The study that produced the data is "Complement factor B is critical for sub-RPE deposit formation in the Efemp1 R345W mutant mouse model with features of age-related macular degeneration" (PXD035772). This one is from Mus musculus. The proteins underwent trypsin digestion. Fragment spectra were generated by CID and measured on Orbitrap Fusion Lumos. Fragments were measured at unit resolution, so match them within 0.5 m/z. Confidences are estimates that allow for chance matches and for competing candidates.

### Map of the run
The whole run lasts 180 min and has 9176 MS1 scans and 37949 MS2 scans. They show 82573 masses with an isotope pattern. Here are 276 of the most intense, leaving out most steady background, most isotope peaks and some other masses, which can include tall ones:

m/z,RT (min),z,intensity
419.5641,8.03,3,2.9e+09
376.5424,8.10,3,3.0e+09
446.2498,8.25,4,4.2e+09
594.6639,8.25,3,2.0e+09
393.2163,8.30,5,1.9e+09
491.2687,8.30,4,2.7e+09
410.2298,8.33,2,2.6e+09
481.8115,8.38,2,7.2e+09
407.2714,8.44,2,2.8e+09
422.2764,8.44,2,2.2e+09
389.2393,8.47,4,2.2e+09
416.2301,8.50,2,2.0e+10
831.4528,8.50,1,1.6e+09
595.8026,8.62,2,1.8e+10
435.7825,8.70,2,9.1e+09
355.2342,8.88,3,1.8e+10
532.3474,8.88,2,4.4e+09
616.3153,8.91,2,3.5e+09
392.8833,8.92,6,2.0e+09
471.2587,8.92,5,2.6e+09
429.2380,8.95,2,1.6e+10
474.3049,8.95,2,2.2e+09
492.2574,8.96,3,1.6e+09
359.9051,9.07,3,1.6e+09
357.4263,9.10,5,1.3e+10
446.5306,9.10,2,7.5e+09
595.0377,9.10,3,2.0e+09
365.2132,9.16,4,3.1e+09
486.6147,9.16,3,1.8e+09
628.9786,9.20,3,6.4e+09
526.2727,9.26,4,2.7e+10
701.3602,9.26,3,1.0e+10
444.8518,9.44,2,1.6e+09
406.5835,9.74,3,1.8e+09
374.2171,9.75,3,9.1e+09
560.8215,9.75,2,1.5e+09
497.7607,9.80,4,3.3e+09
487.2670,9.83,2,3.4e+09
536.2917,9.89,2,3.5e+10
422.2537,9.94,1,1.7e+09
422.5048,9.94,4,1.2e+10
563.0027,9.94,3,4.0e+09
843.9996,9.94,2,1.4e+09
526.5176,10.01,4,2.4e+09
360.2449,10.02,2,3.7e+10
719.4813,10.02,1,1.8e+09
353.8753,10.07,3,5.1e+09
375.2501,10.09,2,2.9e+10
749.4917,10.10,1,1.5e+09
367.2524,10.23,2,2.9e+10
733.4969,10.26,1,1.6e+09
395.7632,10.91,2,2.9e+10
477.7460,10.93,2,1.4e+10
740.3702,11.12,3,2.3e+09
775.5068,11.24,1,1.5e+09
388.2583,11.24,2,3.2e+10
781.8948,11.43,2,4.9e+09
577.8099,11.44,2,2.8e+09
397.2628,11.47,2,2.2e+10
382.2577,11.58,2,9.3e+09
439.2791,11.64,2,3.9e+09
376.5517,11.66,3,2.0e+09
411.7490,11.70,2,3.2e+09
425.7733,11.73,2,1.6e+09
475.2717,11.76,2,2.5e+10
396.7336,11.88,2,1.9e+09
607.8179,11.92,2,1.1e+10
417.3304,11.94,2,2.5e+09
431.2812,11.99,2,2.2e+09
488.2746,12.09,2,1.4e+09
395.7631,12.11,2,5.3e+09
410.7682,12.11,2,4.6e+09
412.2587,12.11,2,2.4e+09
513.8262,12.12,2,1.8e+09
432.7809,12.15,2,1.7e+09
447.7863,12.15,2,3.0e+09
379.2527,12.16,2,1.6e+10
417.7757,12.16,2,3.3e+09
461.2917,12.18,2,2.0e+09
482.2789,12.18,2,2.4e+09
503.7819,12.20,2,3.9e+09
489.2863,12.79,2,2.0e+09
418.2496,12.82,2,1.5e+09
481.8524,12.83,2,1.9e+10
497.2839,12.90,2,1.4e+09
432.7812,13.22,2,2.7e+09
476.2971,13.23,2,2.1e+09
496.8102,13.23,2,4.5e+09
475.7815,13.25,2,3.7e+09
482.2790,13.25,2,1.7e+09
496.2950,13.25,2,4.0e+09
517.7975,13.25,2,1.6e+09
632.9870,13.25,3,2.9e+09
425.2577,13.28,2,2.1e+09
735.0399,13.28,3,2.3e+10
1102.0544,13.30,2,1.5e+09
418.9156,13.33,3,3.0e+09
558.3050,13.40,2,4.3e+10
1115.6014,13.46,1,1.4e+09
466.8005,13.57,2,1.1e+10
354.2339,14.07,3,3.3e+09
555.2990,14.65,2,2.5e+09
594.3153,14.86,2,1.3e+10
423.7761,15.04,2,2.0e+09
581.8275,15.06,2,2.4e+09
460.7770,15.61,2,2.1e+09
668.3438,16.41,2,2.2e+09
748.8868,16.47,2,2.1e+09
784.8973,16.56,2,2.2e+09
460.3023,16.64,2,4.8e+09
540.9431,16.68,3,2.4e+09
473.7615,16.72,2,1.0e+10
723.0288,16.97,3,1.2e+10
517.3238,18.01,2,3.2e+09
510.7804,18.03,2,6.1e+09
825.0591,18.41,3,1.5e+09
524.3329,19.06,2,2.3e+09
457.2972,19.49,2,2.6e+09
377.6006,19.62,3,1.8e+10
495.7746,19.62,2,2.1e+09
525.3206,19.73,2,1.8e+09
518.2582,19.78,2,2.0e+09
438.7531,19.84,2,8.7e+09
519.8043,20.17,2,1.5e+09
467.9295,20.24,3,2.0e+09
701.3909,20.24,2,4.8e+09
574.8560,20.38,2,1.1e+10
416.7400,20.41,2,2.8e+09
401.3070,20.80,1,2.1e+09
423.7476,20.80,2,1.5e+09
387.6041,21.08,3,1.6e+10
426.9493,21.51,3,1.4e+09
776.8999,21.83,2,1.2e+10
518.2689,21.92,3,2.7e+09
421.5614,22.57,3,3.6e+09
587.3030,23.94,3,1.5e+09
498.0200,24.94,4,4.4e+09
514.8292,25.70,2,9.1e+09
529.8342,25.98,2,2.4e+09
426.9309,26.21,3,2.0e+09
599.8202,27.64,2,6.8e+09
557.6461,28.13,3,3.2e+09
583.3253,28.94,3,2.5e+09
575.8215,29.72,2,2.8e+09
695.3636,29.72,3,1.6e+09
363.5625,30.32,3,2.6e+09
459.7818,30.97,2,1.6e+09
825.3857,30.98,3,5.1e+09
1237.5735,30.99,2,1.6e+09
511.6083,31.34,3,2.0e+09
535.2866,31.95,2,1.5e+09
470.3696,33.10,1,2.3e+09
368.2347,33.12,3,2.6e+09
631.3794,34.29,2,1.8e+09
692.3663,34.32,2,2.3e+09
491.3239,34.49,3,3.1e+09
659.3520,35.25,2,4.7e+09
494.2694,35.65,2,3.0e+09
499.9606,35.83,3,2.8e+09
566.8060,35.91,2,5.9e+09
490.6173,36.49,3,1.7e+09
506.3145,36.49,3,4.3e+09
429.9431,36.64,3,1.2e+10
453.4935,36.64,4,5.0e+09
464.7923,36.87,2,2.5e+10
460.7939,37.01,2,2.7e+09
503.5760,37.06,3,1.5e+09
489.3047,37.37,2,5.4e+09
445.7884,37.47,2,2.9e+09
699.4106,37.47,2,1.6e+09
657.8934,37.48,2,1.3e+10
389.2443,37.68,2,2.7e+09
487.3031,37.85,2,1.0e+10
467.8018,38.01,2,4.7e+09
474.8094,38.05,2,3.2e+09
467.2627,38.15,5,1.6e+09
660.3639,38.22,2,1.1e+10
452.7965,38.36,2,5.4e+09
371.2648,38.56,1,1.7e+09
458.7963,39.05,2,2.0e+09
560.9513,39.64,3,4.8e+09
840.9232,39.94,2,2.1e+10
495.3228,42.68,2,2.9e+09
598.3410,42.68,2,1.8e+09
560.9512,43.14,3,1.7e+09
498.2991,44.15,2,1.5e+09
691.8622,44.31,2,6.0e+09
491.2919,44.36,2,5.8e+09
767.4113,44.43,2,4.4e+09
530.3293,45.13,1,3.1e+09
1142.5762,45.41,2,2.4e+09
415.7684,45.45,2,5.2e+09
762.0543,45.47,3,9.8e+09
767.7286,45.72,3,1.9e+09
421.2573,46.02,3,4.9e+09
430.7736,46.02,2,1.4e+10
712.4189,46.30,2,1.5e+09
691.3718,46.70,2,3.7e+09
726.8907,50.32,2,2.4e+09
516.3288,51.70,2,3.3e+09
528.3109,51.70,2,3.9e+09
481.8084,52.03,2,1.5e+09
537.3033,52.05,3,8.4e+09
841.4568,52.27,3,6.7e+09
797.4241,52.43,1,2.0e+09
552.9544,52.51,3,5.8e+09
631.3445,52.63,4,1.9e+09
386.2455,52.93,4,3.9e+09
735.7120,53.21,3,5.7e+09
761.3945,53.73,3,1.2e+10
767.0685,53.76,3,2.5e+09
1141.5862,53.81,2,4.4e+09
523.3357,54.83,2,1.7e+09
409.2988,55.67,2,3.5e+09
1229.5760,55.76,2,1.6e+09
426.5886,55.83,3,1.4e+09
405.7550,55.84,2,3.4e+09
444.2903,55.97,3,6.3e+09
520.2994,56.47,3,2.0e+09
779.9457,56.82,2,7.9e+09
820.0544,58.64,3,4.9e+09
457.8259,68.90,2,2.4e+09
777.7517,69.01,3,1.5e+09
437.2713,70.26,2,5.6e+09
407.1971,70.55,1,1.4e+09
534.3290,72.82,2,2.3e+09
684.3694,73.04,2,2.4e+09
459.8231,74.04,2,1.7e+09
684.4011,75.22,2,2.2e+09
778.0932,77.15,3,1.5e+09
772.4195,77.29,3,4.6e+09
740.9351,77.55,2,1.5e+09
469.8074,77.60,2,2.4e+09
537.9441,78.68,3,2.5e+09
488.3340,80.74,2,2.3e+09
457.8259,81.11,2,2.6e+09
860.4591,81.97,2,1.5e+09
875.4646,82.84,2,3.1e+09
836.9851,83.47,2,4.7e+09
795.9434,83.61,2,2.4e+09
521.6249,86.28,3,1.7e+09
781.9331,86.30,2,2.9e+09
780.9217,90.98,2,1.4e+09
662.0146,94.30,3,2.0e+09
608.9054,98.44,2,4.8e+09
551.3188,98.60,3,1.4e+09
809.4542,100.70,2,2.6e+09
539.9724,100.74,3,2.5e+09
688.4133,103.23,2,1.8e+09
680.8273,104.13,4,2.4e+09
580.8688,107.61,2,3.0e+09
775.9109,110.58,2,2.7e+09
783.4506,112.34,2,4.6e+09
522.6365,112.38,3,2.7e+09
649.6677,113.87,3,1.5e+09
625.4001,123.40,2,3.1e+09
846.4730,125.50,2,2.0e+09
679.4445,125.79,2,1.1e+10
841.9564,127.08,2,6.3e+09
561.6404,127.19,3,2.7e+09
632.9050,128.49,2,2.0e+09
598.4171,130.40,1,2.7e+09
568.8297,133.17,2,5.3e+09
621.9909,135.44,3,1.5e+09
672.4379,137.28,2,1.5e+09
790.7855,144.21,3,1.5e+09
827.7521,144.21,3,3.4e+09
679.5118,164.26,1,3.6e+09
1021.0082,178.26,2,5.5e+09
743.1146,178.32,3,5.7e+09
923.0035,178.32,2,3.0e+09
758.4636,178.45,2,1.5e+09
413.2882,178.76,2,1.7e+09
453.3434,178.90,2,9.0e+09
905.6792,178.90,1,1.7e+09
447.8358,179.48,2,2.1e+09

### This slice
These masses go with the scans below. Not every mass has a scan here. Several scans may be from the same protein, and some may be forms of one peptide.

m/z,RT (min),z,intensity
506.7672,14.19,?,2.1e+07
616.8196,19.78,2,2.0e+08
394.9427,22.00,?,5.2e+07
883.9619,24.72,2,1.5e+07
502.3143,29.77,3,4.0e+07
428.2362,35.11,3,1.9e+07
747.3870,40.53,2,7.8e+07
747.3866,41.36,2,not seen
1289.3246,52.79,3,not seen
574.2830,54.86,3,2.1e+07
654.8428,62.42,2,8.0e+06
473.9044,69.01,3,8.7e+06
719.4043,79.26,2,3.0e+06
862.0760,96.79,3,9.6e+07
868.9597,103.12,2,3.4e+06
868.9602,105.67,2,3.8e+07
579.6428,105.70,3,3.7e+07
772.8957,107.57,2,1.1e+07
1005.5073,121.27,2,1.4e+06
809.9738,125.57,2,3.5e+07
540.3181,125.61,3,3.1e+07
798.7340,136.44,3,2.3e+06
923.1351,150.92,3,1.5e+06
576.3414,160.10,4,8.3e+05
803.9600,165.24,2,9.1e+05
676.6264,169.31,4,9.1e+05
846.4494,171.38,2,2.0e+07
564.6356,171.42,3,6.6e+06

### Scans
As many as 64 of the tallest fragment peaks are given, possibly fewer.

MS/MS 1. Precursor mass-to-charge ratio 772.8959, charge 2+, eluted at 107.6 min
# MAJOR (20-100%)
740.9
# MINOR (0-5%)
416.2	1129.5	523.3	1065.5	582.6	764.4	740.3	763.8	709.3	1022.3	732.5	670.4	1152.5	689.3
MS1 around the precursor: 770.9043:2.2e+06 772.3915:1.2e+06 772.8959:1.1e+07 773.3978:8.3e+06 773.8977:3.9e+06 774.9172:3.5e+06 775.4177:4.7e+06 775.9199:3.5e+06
Leading candidate: [TMT6plex]-ADC[Carbamidomethyl]LM[Oxidation]GEFK[TMT6plex], high, 90%
Protein: Myoferlin (Myof, Q69ZN7)
Assigned peaks: b2+ (416.2); y2+ (523.3); b4+ (689.3); y7+ (1129.5)

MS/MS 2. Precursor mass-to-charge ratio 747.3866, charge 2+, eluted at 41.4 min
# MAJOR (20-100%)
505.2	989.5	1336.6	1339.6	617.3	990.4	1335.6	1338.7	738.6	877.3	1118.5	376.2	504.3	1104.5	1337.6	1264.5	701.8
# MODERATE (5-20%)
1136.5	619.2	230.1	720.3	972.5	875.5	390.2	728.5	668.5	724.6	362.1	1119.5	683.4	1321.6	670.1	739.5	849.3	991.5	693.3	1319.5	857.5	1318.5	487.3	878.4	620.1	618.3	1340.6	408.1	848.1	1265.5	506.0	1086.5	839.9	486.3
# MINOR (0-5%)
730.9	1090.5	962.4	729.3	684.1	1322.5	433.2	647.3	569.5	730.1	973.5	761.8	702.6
Leading candidate: [TMT6plex]-C[Carbamidomethyl]DNEEIQK[TMT6plex], very high, 99%
Protein: Rod cGMP-specific 3',5'-cyclic phosphodiesterase subunit alpha (Pde6a, P27664)
Assigned peaks: a1+ (362.1); y1+ (376.2); b1+ (390.2); y2+ (504.3); b2+ (505.2); b2+ isotope (506.0); y3+ (617.3); y3+ isotope (618.3); b3+ (619.2); b3+ isotope (620.1); a4+ (720.3); precursor-H2O++ (738.6); a5+ (849.3); y5-H2O+ (857.5); y5+ (875.5); b5+ (877.3); b5+ isotope (878.4); a6+ (962.4); y6-NH3+ or b6-H2O+ (972.5); y6+ (989.5); y7-H2O+ (1086.5); a7+ (1090.5); y7+ (1104.5); b7+ (1118.5); b7+ isotope (1119.5)

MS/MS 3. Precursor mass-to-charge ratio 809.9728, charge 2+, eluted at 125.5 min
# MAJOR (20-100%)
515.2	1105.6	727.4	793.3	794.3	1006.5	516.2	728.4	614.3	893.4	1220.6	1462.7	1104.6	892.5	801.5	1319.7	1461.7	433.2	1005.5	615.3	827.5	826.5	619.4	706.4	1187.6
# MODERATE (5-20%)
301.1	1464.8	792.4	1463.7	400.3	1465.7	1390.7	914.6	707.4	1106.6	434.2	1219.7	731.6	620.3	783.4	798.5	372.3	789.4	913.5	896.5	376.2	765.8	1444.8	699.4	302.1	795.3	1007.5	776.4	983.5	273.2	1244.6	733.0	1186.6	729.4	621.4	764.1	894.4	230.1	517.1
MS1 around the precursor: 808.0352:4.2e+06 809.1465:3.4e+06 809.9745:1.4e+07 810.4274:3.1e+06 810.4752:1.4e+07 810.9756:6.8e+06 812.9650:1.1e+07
Leading candidate: [TMT6plex]-AVDVLVSSGEGK[TMT6plex], very high, 99%
Protein: Proliferation-associated protein 2G4 (Pa2g4, P50580)
Assigned peaks: a1+ (273.2); b1+ (301.1); a2+ (372.3); y1+ (376.2); b2+ (400.3); y2+ (433.2); y2+ isotope (434.2); b3+ (515.2); b4+ (614.3); y4+ (619.4); y4+ isotope (620.3); a5+ (699.4); y5+ (706.4); b5+ (727.4); y6-NH3+ (776.4); y6+ (793.3); a6+ (798.5); b6+ (826.5); y7+ (892.5); b7-NH3+ (896.5); b7+ (913.5); b8-NH3+ (983.5); y8+ (1005.5); y9+ (1104.6); b10+ (1186.6); y10+ (1219.7)

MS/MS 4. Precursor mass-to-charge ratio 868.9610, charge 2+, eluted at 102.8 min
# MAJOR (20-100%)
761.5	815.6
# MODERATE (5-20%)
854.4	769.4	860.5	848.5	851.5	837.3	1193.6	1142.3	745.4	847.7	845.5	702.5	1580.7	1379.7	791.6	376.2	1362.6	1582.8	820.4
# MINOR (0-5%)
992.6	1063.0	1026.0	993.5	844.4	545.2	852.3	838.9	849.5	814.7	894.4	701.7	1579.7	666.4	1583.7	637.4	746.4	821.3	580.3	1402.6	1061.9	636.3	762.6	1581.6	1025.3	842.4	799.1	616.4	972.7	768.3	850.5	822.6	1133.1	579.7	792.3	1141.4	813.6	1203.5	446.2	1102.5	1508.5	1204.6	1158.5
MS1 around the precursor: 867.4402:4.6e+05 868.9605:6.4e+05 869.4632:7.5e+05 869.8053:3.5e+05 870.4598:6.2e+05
Leading candidate: [TMT6plex]-ESVAEVQEMEK[TMT6plex], high, 90%
Protein: IQ motif and SEC7 domain-containing protein 1 (Iqsec1, Q8R0S2)
Assigned peaks: y1+ (376.2); b2+ (446.2); b3+ (545.2); b4+ (616.4); y3+ (636.3); b5+ (745.4); b5+ isotope (746.4); b6+ (844.4); y6+ (992.6)

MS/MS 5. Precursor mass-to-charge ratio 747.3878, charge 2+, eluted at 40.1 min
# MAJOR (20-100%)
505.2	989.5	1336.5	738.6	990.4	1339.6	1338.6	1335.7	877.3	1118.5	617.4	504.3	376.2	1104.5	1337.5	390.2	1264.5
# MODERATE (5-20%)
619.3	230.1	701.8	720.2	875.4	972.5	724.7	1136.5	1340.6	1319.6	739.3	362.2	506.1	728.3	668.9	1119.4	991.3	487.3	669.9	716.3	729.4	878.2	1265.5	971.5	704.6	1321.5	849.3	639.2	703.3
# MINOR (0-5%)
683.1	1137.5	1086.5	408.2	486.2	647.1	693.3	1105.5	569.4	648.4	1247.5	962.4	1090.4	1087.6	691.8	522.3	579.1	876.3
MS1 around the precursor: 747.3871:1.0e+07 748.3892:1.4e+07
Same precursor as scan 2. The peaks in common include that scan's b5+, b7+, y1+, y2+, y3+, y5+, y6+ and y7+.
Leading candidate: [TMT6plex]-C[Carbamidomethyl]DNEEIQK[TMT6plex], very high, 99%
Protein: Rod cGMP-specific 3',5'-cyclic phosphodiesterase subunit alpha (Pde6a, P27664)
Assigned peaks: a1+ (362.2); y1+ (376.2); b1+ (390.2); y2+ (504.3); b2+ (505.2); b2+ isotope (506.1); y3+ (617.4); b3+ (619.3); a4+ (720.2); y4-H2O+ (728.3); precursor-H2O++ (738.6); precursor-NH3++ (739.3); a5+ (849.3); y5+ (875.4); y5+ isotope (876.3); b5+ (877.3); b5+ isotope (878.2); a6+ (962.4); y6-H2O+ (971.5); y6-NH3+ or b6-H2O+ (972.5); y6+ (989.5); y7-H2O+ (1086.5); y7-H2O+ isotope (1087.6); a7+ (1090.4); y7+ (1104.5); y7+ isotope (1105.5); b7+ (1118.5); b7+ isotope (1119.4)

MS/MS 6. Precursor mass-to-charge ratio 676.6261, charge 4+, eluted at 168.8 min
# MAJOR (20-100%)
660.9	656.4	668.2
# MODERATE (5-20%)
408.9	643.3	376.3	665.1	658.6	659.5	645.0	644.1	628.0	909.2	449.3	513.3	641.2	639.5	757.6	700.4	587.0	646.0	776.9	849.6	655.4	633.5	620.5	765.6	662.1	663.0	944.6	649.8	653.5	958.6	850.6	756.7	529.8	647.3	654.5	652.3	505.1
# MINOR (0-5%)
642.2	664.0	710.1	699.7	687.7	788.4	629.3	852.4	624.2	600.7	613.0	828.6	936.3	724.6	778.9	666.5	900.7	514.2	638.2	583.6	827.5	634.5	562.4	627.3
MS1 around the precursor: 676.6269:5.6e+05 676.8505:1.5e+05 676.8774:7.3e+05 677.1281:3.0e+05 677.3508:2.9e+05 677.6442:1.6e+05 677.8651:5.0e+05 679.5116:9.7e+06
Leading candidate: [TMT6plex]-K[TMT6plex]NDIENILNW[Trp->Kynurenin]NVM[Oxidation]QHK[TMT6plex], high, 85%
Protein: Cytoplasmic aconitate hydratase (Aco1, P28271)
Assigned peaks: y1+ (376.3); b3++ (408.9); y2+ (513.3); y2+ isotope (514.2); y3+ (641.2); y3+ isotope (642.2); b7++ (643.3); b11++ (909.2)

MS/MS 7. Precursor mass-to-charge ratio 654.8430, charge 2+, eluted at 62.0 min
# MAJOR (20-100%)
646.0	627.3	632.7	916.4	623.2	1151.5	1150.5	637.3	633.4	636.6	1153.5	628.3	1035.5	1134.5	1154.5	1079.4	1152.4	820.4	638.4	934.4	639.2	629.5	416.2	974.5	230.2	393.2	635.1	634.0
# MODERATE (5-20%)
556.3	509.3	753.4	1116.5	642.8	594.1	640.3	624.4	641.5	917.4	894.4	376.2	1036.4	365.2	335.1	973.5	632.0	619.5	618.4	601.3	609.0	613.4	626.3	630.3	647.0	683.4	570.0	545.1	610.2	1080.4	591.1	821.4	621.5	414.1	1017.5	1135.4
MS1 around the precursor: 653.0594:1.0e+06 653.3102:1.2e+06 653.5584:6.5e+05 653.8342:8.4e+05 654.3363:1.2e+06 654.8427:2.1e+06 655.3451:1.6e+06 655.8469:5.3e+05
Leading candidate: [TMT6plex]-YYTYNTVR, very high, 98%
Protein: Prolactin-inducible protein homolog (Pip, P02816)
Assigned peaks: a1+ (365.2); b1+ (393.2); b2+ (556.3); precursor-H2O++ (646.0); y6+ (753.4); b4+ (820.4); b4+ isotope (821.4); y7+ (916.4); y7+ isotope (917.4); b5+ (934.4); b6-H2O+ (1017.5); b6+ (1035.5); b6+ isotope (1036.4); b7-H2O+ (1116.5); b7+ (1134.5); b7+ isotope (1135.4)

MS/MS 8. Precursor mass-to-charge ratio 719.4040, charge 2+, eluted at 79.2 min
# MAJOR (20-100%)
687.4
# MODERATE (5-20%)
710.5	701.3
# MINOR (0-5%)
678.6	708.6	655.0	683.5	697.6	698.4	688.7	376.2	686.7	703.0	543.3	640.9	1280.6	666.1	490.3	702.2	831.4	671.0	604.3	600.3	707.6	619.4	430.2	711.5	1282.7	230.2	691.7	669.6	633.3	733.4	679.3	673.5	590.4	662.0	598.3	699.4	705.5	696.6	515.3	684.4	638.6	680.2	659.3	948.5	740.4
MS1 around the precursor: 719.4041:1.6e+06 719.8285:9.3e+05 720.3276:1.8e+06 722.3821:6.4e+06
Leading candidate: [TMT6plex]-SLIM[Oxidation]EENK[TMT6plex], high, 90%
Protein: Multimerin-2 (Mmrn2, A6H6E2)
Assigned peaks: y1+ (376.2); precursor-H2O++ (710.5)

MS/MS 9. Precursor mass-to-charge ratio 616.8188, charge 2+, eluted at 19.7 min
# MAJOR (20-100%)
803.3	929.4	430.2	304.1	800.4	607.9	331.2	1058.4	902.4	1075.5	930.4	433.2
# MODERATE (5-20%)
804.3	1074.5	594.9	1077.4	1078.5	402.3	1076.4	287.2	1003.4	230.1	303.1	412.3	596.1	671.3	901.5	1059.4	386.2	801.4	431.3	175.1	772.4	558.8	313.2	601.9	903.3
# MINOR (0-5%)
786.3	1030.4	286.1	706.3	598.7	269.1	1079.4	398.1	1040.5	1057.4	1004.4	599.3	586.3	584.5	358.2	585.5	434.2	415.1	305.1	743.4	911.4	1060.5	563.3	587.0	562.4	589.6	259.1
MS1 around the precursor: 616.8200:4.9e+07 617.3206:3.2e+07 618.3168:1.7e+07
Leading candidate: [TMT6plex]-TVPSGEEER, very high, 99%
Protein: Zinc finger protein 185 (Zfp185, G5E8W8)
Assigned peaks: y1+ (175.1); y2-H2O+ (286.1); y2-NH3+ (287.2); a1+ (303.1); y2+ (304.1); b1+ (331.2); a2+ (402.3); b2-H2O+ (412.3); y3-H2O+ (415.1); b2+ (430.2); b2+ isotope (431.3); y3+ (433.2); y3+ isotope (434.2); a4+ (586.3); precursor-H2O++ (607.9); b5+ (671.3); y6+ (706.3); a6+ (772.4); y7-NH3+ (786.3); b6+ (800.4); b6+ isotope (801.4); y7+ (803.3); y7+ isotope (804.3); a7+ (901.5); y8+ (902.4); y8+ isotope (903.3); b7-H2O+ (911.4); b7+ (929.4); b7+ isotope (930.4); b8-H2O+ (1040.5); b8+ (1058.4); b8+ isotope (1059.4)

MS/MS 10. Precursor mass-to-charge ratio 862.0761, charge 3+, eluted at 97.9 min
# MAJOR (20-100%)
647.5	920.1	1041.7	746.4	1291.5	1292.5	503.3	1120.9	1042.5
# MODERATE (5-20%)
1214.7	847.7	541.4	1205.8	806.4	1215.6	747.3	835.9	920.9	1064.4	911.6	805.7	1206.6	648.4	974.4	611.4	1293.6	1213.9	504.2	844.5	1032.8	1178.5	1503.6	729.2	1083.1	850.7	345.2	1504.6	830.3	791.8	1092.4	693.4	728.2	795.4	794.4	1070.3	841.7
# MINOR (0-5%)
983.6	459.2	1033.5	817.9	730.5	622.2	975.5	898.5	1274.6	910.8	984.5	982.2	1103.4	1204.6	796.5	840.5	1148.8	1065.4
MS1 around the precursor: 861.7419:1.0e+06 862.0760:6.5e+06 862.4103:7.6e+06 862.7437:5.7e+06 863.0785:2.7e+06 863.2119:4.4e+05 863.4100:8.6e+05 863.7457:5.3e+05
Leading candidate: no reliable match

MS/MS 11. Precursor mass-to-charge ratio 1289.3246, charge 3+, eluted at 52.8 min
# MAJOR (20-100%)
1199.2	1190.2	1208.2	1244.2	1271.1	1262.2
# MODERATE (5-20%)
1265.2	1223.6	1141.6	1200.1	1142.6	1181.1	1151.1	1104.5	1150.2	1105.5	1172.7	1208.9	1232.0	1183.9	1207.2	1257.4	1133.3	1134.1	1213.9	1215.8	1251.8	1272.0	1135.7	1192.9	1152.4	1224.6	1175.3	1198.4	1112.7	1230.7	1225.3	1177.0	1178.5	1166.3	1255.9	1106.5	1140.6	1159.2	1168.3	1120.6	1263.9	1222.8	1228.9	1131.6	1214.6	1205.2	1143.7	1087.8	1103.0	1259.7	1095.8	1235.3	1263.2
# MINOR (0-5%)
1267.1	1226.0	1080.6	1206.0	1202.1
Leading candidate: unassigned

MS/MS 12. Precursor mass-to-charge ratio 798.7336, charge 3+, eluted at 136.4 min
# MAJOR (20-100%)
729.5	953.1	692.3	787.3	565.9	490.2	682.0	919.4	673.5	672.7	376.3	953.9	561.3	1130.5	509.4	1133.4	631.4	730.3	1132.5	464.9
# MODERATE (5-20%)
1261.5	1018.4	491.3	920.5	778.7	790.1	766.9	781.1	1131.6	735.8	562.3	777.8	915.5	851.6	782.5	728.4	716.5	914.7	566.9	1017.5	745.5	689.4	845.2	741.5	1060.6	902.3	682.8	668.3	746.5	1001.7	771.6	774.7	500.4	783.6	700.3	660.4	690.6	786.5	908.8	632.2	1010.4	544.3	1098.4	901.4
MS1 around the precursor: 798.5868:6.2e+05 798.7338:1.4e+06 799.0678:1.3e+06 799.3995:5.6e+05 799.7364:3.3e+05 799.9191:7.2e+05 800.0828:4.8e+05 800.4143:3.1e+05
Leading candidate: [TMT6plex]-AEENGSEALMTLDDQANK[TMT6plex], very high, 99%
Protein: Disabled homolog 2 (Dab2, P98078)
Assigned peaks: y1+ (376.3); y2+ (490.2); y2+ isotope (491.3); y3-NH3+ (544.3); y3+ (561.3); b9++ (565.9); b10++ (631.4); b11-H2O++ (672.7); b11++ (682.0); y4+ (689.4); b12-H2O++ (729.5); y6+ (919.4); y6+ isotope (920.5); b16++ (953.1); b8+ (1017.5); b9+ (1130.5); b9+ isotope (1131.6); b10+ (1261.5)

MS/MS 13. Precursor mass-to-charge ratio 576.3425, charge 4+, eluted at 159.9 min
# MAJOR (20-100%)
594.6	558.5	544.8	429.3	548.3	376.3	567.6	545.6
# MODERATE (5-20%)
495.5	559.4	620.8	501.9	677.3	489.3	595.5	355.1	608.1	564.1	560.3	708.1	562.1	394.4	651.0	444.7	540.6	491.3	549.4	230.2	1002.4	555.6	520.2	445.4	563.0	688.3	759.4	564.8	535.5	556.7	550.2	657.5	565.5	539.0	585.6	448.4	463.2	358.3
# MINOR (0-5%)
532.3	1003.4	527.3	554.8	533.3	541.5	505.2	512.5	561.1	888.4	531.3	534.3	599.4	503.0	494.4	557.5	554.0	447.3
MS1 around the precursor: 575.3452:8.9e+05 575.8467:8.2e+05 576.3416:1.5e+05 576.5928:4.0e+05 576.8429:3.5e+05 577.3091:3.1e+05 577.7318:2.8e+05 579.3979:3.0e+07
Leading candidate: [TMT6plex]-TVEEAENIVVTTGVVRK[TMT6plex], very high, 99%
Protein: Gamma-synuclein (Sncg, Q9Z0F7)
Assigned peaks: y1+ (376.3); y5++ (394.4); y6++ or b6++ (444.7); y7++ (495.5); b7++ (501.9); a3+ (531.3); y2+ (532.3); y8++ (544.8); b8++ (558.5); y9++ (594.6); b9++ (608.1); y10++ (651.0); b10++ (657.5); b4+ (688.3); y11++ or b11++ (708.1); b5+ (759.4); b7+ (1002.4); b7+ isotope (1003.4)

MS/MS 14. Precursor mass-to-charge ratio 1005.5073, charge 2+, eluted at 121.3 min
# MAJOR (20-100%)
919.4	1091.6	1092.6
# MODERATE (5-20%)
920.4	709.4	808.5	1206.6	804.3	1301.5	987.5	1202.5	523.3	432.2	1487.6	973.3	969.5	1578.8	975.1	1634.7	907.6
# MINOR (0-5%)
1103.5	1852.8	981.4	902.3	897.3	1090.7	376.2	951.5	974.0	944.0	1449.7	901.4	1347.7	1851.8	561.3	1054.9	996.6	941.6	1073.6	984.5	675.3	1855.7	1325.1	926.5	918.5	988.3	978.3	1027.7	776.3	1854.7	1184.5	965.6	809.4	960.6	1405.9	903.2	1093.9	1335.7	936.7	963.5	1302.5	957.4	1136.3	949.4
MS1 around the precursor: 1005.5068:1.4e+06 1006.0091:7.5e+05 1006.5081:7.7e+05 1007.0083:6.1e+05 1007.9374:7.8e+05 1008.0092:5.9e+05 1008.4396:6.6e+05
Leading candidate: [TMT6plex]-SDENEDPSVVGEFK[TMT6plex], very high, 99%
Protein: Myoferlin (Myof, Q69ZN7)
Assigned peaks: y1+ (376.2); b2+ (432.2); y2+ (523.3); b3+ (561.3); b4+ (675.3); y4+ (709.4); a5+ (776.3); b5+ (804.3); y5+ (808.5); y5+ isotope (809.4); b6-H2O+ (901.4); b6-NH3+ (902.3); b6-NH3+ isotope (903.2); y6+ (907.6); b6+ (919.4); b6+ isotope (920.4); precursor-H2O++ (996.6); y8-H2O+ (1073.6); y8+ (1091.6); y8+ isotope (1092.6); b8+ (1103.5); b9-H2O+ (1184.5); b9+ (1202.5); y9+ (1206.6); b10+ (1301.5); b10+ isotope (1302.5); y10+ (1335.7); y11+ (1449.7); b12+ (1487.6); y12+ (1578.8); b13+ (1634.7)

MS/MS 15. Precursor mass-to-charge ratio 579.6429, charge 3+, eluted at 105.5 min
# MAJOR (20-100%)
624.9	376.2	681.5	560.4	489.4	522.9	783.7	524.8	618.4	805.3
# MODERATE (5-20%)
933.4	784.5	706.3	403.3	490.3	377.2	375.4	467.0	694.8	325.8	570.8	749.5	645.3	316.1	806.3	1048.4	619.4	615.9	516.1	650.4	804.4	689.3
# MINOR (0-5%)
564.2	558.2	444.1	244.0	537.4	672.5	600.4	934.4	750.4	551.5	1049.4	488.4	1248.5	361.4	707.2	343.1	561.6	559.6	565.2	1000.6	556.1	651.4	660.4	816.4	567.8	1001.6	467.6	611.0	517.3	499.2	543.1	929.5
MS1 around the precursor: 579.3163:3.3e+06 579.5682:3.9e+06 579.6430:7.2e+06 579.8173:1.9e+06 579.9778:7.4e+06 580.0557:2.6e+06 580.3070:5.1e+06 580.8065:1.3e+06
Leading candidate: [TMT6plex]-SEMEVQDAELK[TMT6plex], very high, 99%
Protein: Proliferation-associated protein 2G4 (Pa2g4, P50580)
Assigned peaks: y1+ (376.2); y1+ isotope (377.2); b5++ (403.3); y6++ (467.0); y2+ (489.4); y2+ isotope (490.3); b7++ (524.8); b8++ (560.4); y3-H2O+ (600.4); y3+ (618.4); y3+ isotope (619.4); b9++ (624.9); b10++ (681.5); y4+ (689.3); b4+ (706.3); b4+ isotope (707.2); y5+ (804.4); b5+ (805.3); b5+ isotope (806.3); b6+ (933.4); b6+ isotope (934.4); b7+ (1048.4); b7+ isotope (1049.4); b9+ (1248.5)

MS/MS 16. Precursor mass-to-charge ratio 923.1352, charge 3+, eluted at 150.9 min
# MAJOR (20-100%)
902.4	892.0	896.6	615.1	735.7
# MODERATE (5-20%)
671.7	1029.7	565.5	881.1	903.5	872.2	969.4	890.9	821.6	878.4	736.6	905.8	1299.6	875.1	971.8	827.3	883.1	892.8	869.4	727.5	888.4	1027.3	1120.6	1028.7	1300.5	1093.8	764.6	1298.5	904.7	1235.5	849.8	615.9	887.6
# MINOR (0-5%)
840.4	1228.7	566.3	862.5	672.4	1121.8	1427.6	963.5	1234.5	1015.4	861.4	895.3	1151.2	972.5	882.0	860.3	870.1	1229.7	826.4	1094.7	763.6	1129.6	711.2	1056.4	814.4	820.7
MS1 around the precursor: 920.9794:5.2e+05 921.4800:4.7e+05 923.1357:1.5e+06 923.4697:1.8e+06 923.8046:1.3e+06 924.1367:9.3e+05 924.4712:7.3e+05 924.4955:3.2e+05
Leading candidate: [TMT6plex]-RSSNEVLNVIQGNTTVDELM[Oxidation]M[Oxidation]R, very high, 99%
Protein: FAS-associated factor 1 (Faf1, P54731)
Assigned peaks: b8++ (565.5); b9++ (615.1); b10++ (671.7); y5+ (711.2); b11++ (735.7); y6+ (826.4); b6+ (902.4); b6+ isotope (903.5); b16++ (971.8); b8+ (1129.6); b9+ (1228.7); b9+ isotope (1229.7); y11+ (1298.5)

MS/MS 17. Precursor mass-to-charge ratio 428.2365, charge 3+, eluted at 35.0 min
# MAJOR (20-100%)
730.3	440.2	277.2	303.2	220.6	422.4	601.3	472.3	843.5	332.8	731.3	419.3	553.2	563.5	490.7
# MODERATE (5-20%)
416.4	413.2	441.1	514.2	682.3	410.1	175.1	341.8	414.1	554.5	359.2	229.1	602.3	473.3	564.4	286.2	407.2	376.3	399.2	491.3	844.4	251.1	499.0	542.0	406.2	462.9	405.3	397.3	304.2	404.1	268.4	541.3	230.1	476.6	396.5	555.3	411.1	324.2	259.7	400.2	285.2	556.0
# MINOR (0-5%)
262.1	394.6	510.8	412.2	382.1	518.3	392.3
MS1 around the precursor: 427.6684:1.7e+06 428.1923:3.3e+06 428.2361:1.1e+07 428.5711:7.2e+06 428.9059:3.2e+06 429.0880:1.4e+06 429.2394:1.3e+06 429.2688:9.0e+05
Leading candidate: [TMT6plex]-EIEELHQR, very high, 99%
Protein: Serine/threonine-protein kinase 3 (Stk3, Q9JI10)
Assigned peaks: y1+ (175.1); y3++ (220.6); y4++ (277.2); y2-H2O+ (285.2); y2-NH3+ (286.2); y2+ (303.2); y5-H2O++ (332.8); y5++ (341.8); b1+ (359.2); y6++ (406.2); b5-H2O++ (413.2); y3+ (440.2); y3+ isotope (441.1); y7++ (462.9); b2+ (472.3); b2+ isotope (473.3); b6++ (490.7); y4+ (553.2); b3+ (601.3); b3+ isotope (602.3); y5+ (682.3); b4+ (730.3); b4+ isotope (731.3); b5+ (843.5); b5+ isotope (844.4)

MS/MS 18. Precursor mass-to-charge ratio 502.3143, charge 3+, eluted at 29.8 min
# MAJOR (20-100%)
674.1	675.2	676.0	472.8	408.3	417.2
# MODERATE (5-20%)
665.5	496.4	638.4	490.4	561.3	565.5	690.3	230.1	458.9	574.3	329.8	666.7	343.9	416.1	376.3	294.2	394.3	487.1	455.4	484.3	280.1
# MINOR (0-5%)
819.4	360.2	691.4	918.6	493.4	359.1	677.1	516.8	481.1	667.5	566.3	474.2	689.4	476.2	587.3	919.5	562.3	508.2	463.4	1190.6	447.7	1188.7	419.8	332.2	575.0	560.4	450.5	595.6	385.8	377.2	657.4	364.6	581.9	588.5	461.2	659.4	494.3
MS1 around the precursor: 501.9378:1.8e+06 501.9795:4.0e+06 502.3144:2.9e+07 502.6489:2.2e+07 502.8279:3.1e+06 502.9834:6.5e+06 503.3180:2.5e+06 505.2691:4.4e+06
Leading candidate: [TMT6plex]-K[TMT6plex]VEEANK[TMT6plex], very high, 99%
Protein: Disabled homolog 2 (Dab2, P98078)
Assigned peaks: b1++ (294.2); b2++ (343.9); y1+ (376.3); y1+ isotope (377.2); b3++ (408.3); b4++ (472.8); y2+ (490.4); precursor-H2O+++ (496.4); y3+ (561.3); y3+ isotope (562.3); b6++ (565.5); b1+ (587.3); y4+ (690.3); y4+ isotope (691.4); y5+ (819.4); y6+ (918.6); y6+ isotope (919.5)

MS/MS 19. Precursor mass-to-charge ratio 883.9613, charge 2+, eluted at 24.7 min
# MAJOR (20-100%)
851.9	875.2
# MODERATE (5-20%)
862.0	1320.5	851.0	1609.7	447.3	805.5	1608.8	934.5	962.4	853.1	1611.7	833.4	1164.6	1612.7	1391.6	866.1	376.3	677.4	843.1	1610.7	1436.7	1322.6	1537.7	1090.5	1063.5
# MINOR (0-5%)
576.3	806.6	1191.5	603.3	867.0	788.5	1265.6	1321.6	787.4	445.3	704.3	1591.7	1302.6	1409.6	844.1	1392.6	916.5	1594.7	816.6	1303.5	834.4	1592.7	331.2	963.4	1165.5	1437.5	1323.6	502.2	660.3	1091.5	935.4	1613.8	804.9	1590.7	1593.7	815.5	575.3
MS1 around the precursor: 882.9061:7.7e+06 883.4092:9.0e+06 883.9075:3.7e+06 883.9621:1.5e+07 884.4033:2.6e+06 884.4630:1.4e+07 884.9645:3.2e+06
Leading candidate: [TMT6plex]-TNGTTEEQTEAK[TMT6plex], very high, 99%
Protein: Cell growth-regulating nucleolar protein (Lyar, Q08288)
Assigned peaks: b1+ (331.2); y1+ (376.3); b2+ (445.3); y2+ (447.3); b3+ (502.2); y3+ (576.3); b4+ (603.3); y4+ (677.4); b5+ (704.3); y5-H2O+ (787.4); y5-NH3+ (788.5); y5+ (805.5); y5+ isotope (806.6); b6+ (833.4); b6+ isotope (834.4); precursor-H2O++ (875.2); y6-H2O+ (916.5); y6+ (934.5); y6+ isotope (935.4); b7+ (962.4); b7+ isotope (963.4); y7+ (1063.5); b8+ (1090.5); b8+ isotope (1091.5); y8+ (1164.6); y8+ isotope (1165.5); b9+ (1191.5); y9+ (1265.6); b10-H2O+ (1302.6); b10+ (1320.5); b10+ isotope (1321.6); y10+ (1322.6); y10+ isotope (1323.6); b11+ (1391.6); b11+ isotope (1392.6); y11+ (1436.7); y11+ isotope (1437.5)

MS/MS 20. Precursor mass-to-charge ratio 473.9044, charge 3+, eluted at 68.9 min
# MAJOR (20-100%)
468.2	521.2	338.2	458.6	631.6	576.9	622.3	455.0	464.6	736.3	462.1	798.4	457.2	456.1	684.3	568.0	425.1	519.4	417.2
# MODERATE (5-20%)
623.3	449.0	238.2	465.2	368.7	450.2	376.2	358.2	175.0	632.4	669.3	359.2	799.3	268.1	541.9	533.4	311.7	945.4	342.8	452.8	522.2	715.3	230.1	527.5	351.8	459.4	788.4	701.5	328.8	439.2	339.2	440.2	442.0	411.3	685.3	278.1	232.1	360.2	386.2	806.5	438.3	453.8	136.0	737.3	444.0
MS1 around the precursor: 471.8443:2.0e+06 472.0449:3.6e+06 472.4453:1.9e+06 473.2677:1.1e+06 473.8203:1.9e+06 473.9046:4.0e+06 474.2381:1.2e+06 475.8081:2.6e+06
Leading candidate: [TMT6plex]-QYYNFHYR, very high, 99%
Protein: Rod cGMP-specific 3',5'-cyclic phosphodiesterase subunit alpha (Pde6a, P27664)
Assigned peaks: immonium Y (136.0); y1+ (175.0); y3++ (238.2); y4++ (311.7); y2+ (338.2); b1+ (358.2); y5++ (368.7); y3-H2O+ (457.2); precursor-H2O+++ (468.2); b2+ (521.2); b2+ isotope (522.2); b6++ (541.9); y4+ (622.3); b3+ (684.3); b3+ isotope (685.3); y5+ (736.3); y5+ isotope (737.3); b4+ (798.4); b4+ isotope (799.3); b5+ (945.4)

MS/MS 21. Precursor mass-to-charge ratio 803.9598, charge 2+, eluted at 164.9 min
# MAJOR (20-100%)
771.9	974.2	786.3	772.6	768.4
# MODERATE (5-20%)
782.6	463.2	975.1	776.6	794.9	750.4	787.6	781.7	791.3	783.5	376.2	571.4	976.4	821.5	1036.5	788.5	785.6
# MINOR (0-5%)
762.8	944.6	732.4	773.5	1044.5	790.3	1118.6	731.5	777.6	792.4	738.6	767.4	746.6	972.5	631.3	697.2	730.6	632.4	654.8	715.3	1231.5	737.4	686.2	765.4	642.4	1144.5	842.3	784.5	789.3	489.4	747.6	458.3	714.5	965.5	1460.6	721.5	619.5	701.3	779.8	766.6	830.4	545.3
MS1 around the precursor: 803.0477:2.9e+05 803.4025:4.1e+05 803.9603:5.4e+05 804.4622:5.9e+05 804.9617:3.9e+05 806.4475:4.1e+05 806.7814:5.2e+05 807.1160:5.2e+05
Leading candidate: [TMT6plex]-DLIAEAM[Oxidation]EIK[TMT6plex], very high, 99%
Protein: Serine/threonine-protein kinase 3 (Stk3, Q9JI10)
Assigned peaks: y1+ (376.2); b2+ (458.3); y2+ (489.4); b3+ (571.4); b4+ (642.4); y4+ (765.4); precursor-H2O++ (794.9); b6+ (842.3); y6+ (965.5); y7+ (1036.5); b8+ (1118.6); b9+ (1231.5)

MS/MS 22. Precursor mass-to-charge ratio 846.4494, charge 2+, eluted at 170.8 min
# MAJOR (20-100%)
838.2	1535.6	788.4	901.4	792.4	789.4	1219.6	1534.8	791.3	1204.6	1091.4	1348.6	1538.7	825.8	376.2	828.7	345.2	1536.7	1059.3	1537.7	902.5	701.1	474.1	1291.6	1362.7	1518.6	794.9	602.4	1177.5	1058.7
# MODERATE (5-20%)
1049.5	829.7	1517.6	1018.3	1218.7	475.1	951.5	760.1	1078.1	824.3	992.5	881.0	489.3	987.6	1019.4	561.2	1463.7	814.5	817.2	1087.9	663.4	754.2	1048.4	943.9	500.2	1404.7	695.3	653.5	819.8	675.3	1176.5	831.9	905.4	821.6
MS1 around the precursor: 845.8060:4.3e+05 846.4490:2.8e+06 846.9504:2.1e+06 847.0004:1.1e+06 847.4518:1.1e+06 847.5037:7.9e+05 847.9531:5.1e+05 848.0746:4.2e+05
Leading candidate: [TMT6plex]-DESLNIFQNLNR, very high, 99%
Protein: Rod cGMP-specific 3',5'-cyclic phosphodiesterase subunit alpha (Pde6a, P27664)
Assigned peaks: b1+ (345.2); b2+ (474.1); b3+ (561.2); b5+ (788.4); y6+ (791.3); precursor-NH3++ (838.2); b6+ (901.4); b6+ isotope (902.5); b7+ (1048.4); b8+ (1176.5); y10+ (1218.7); b11+ (1517.6)

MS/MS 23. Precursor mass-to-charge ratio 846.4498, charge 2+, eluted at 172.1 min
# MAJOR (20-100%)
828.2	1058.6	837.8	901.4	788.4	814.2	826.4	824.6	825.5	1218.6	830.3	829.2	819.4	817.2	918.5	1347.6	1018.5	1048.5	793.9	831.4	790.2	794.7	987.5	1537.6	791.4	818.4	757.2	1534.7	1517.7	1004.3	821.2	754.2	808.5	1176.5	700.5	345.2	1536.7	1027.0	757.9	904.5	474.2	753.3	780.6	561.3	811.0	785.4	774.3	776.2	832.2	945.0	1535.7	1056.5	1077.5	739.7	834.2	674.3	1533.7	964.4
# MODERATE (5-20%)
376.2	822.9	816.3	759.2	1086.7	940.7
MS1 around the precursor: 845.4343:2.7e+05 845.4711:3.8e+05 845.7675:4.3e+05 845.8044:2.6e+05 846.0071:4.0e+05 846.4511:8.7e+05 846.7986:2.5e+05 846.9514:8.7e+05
Same precursor as scan 22. Shared peaks include scan 22's b3+, b5+, b6+, b7+, b8+, b11+, y6+ and y10+.
Leading candidate: [TMT6plex]-DESLNIFQNLNR, very high, 99%
Protein: Rod cGMP-specific 3',5'-cyclic phosphodiesterase subunit alpha (Pde6a, P27664)
Assigned peaks: b1+ (345.2); b2+ (474.2); b3+ (561.3); b4+ (674.3); y6-NH3+ (774.3); b5+ (788.4); y6+ (791.4); b6+ (901.4); y7+ (904.5); y8+ (1018.5); b7+ (1048.5); b8+ (1176.5); y10+ (1218.6); y11+ (1347.6); b11+ (1517.7)

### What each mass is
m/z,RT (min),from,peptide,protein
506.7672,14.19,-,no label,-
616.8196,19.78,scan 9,[TMT6plex]-TVPSGEEER,Zfp185
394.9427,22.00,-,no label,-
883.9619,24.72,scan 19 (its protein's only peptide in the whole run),[TMT6plex]-TNGTTEEQTEAK[TMT6plex],Lyar (rests on one peptide)
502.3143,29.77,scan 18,[TMT6plex]-K[TMT6plex]VEEANK[TMT6plex],Dab2
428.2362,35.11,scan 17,[TMT6plex]-EIEELHQR,Stk3
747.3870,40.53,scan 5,[TMT6plex]-C[Carbamidomethyl]DNEEIQK[TMT6plex],Pde6a
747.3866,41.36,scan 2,[TMT6plex]-C[Carbamidomethyl]DNEEIQK[TMT6plex],Pde6a
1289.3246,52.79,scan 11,no label,-
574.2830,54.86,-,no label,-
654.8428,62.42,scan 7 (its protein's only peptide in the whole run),[TMT6plex]-YYTYNTVR,Pip (rests on one peptide)
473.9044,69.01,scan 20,[TMT6plex]-QYYNFHYR,Pde6a
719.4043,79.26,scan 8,[TMT6plex]-SLIM[Oxidation]EENK[TMT6plex],Mmrn2
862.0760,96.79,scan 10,no label,-
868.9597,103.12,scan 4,[TMT6plex]-ESVAEVQEMEK[TMT6plex],Iqsec1
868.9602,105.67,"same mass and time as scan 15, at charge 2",[TMT6plex]-SEMEVQDAELK[TMT6plex],Pa2g4
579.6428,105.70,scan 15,[TMT6plex]-SEMEVQDAELK[TMT6plex],Pa2g4
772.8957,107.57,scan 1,[TMT6plex]-ADC[Carbamidomethyl]LM[Oxidation]GEFK[TMT6plex],Myof
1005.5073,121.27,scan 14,[TMT6plex]-SDENEDPSVVGEFK[TMT6plex],Myof
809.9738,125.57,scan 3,[TMT6plex]-AVDVLVSSGEGK[TMT6plex],Pa2g4
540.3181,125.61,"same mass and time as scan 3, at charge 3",[TMT6plex]-AVDVLVSSGEGK[TMT6plex],Pa2g4
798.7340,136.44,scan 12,[TMT6plex]-AEENGSEALMTLDDQANK[TMT6plex],Dab2
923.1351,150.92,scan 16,[TMT6plex]-RSSNEVLNVIQGNTTVDELM[Oxidation]M[Oxidation]R,Faf1
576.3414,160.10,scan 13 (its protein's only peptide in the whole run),[TMT6plex]-TVEEAENIVVTTGVVRK[TMT6plex],Sncg (rests on one peptide)
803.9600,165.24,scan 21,[TMT6plex]-DLIAEAM[Oxidation]EIK[TMT6plex],Stk3
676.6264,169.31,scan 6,[TMT6plex]-K[TMT6plex]NDIENILNW[Trp->Kynurenin]NVM[Oxidation]QHK[TMT6plex],Aco1
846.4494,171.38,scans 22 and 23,[TMT6plex]-DESLNIFQNLNR,Pde6a
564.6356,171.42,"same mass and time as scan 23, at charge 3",[TMT6plex]-DESLNIFQNLNR,Pde6a

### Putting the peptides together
- Scans 1 and 14: 2 peptides of Myoferlin (Myof, Q69ZN7). These scans cover residues 273-281 and 1495-1508 of its 2048 residues.
- Scans 2, 5, 20, 22 and 23: 3 peptides of Rod cGMP-specific 3',5'-cyclic phosphodiesterase subunit alpha (Pde6a, P27664). These scans cover residues 22-29, 460-467 and 641-652 of its 859 residues.
- Scans 3 and 15: 2 peptides of Proliferation-associated protein 2G4 (Pa2g4, P50580). These scans cover residues 225-236 and 345-355 of its 394 residues.
- Scans 12 and 18: 2 peptides of Disabled homolog 2 (Dab2, P98078). These scans cover residues 181-205 of its 766 residues.
- Scans 17 and 21: 2 peptides of Serine/threonine-protein kinase 3 (Stk3, Q9JI10). These scans cover residues 289-298 and 468-475 of its 497 residues.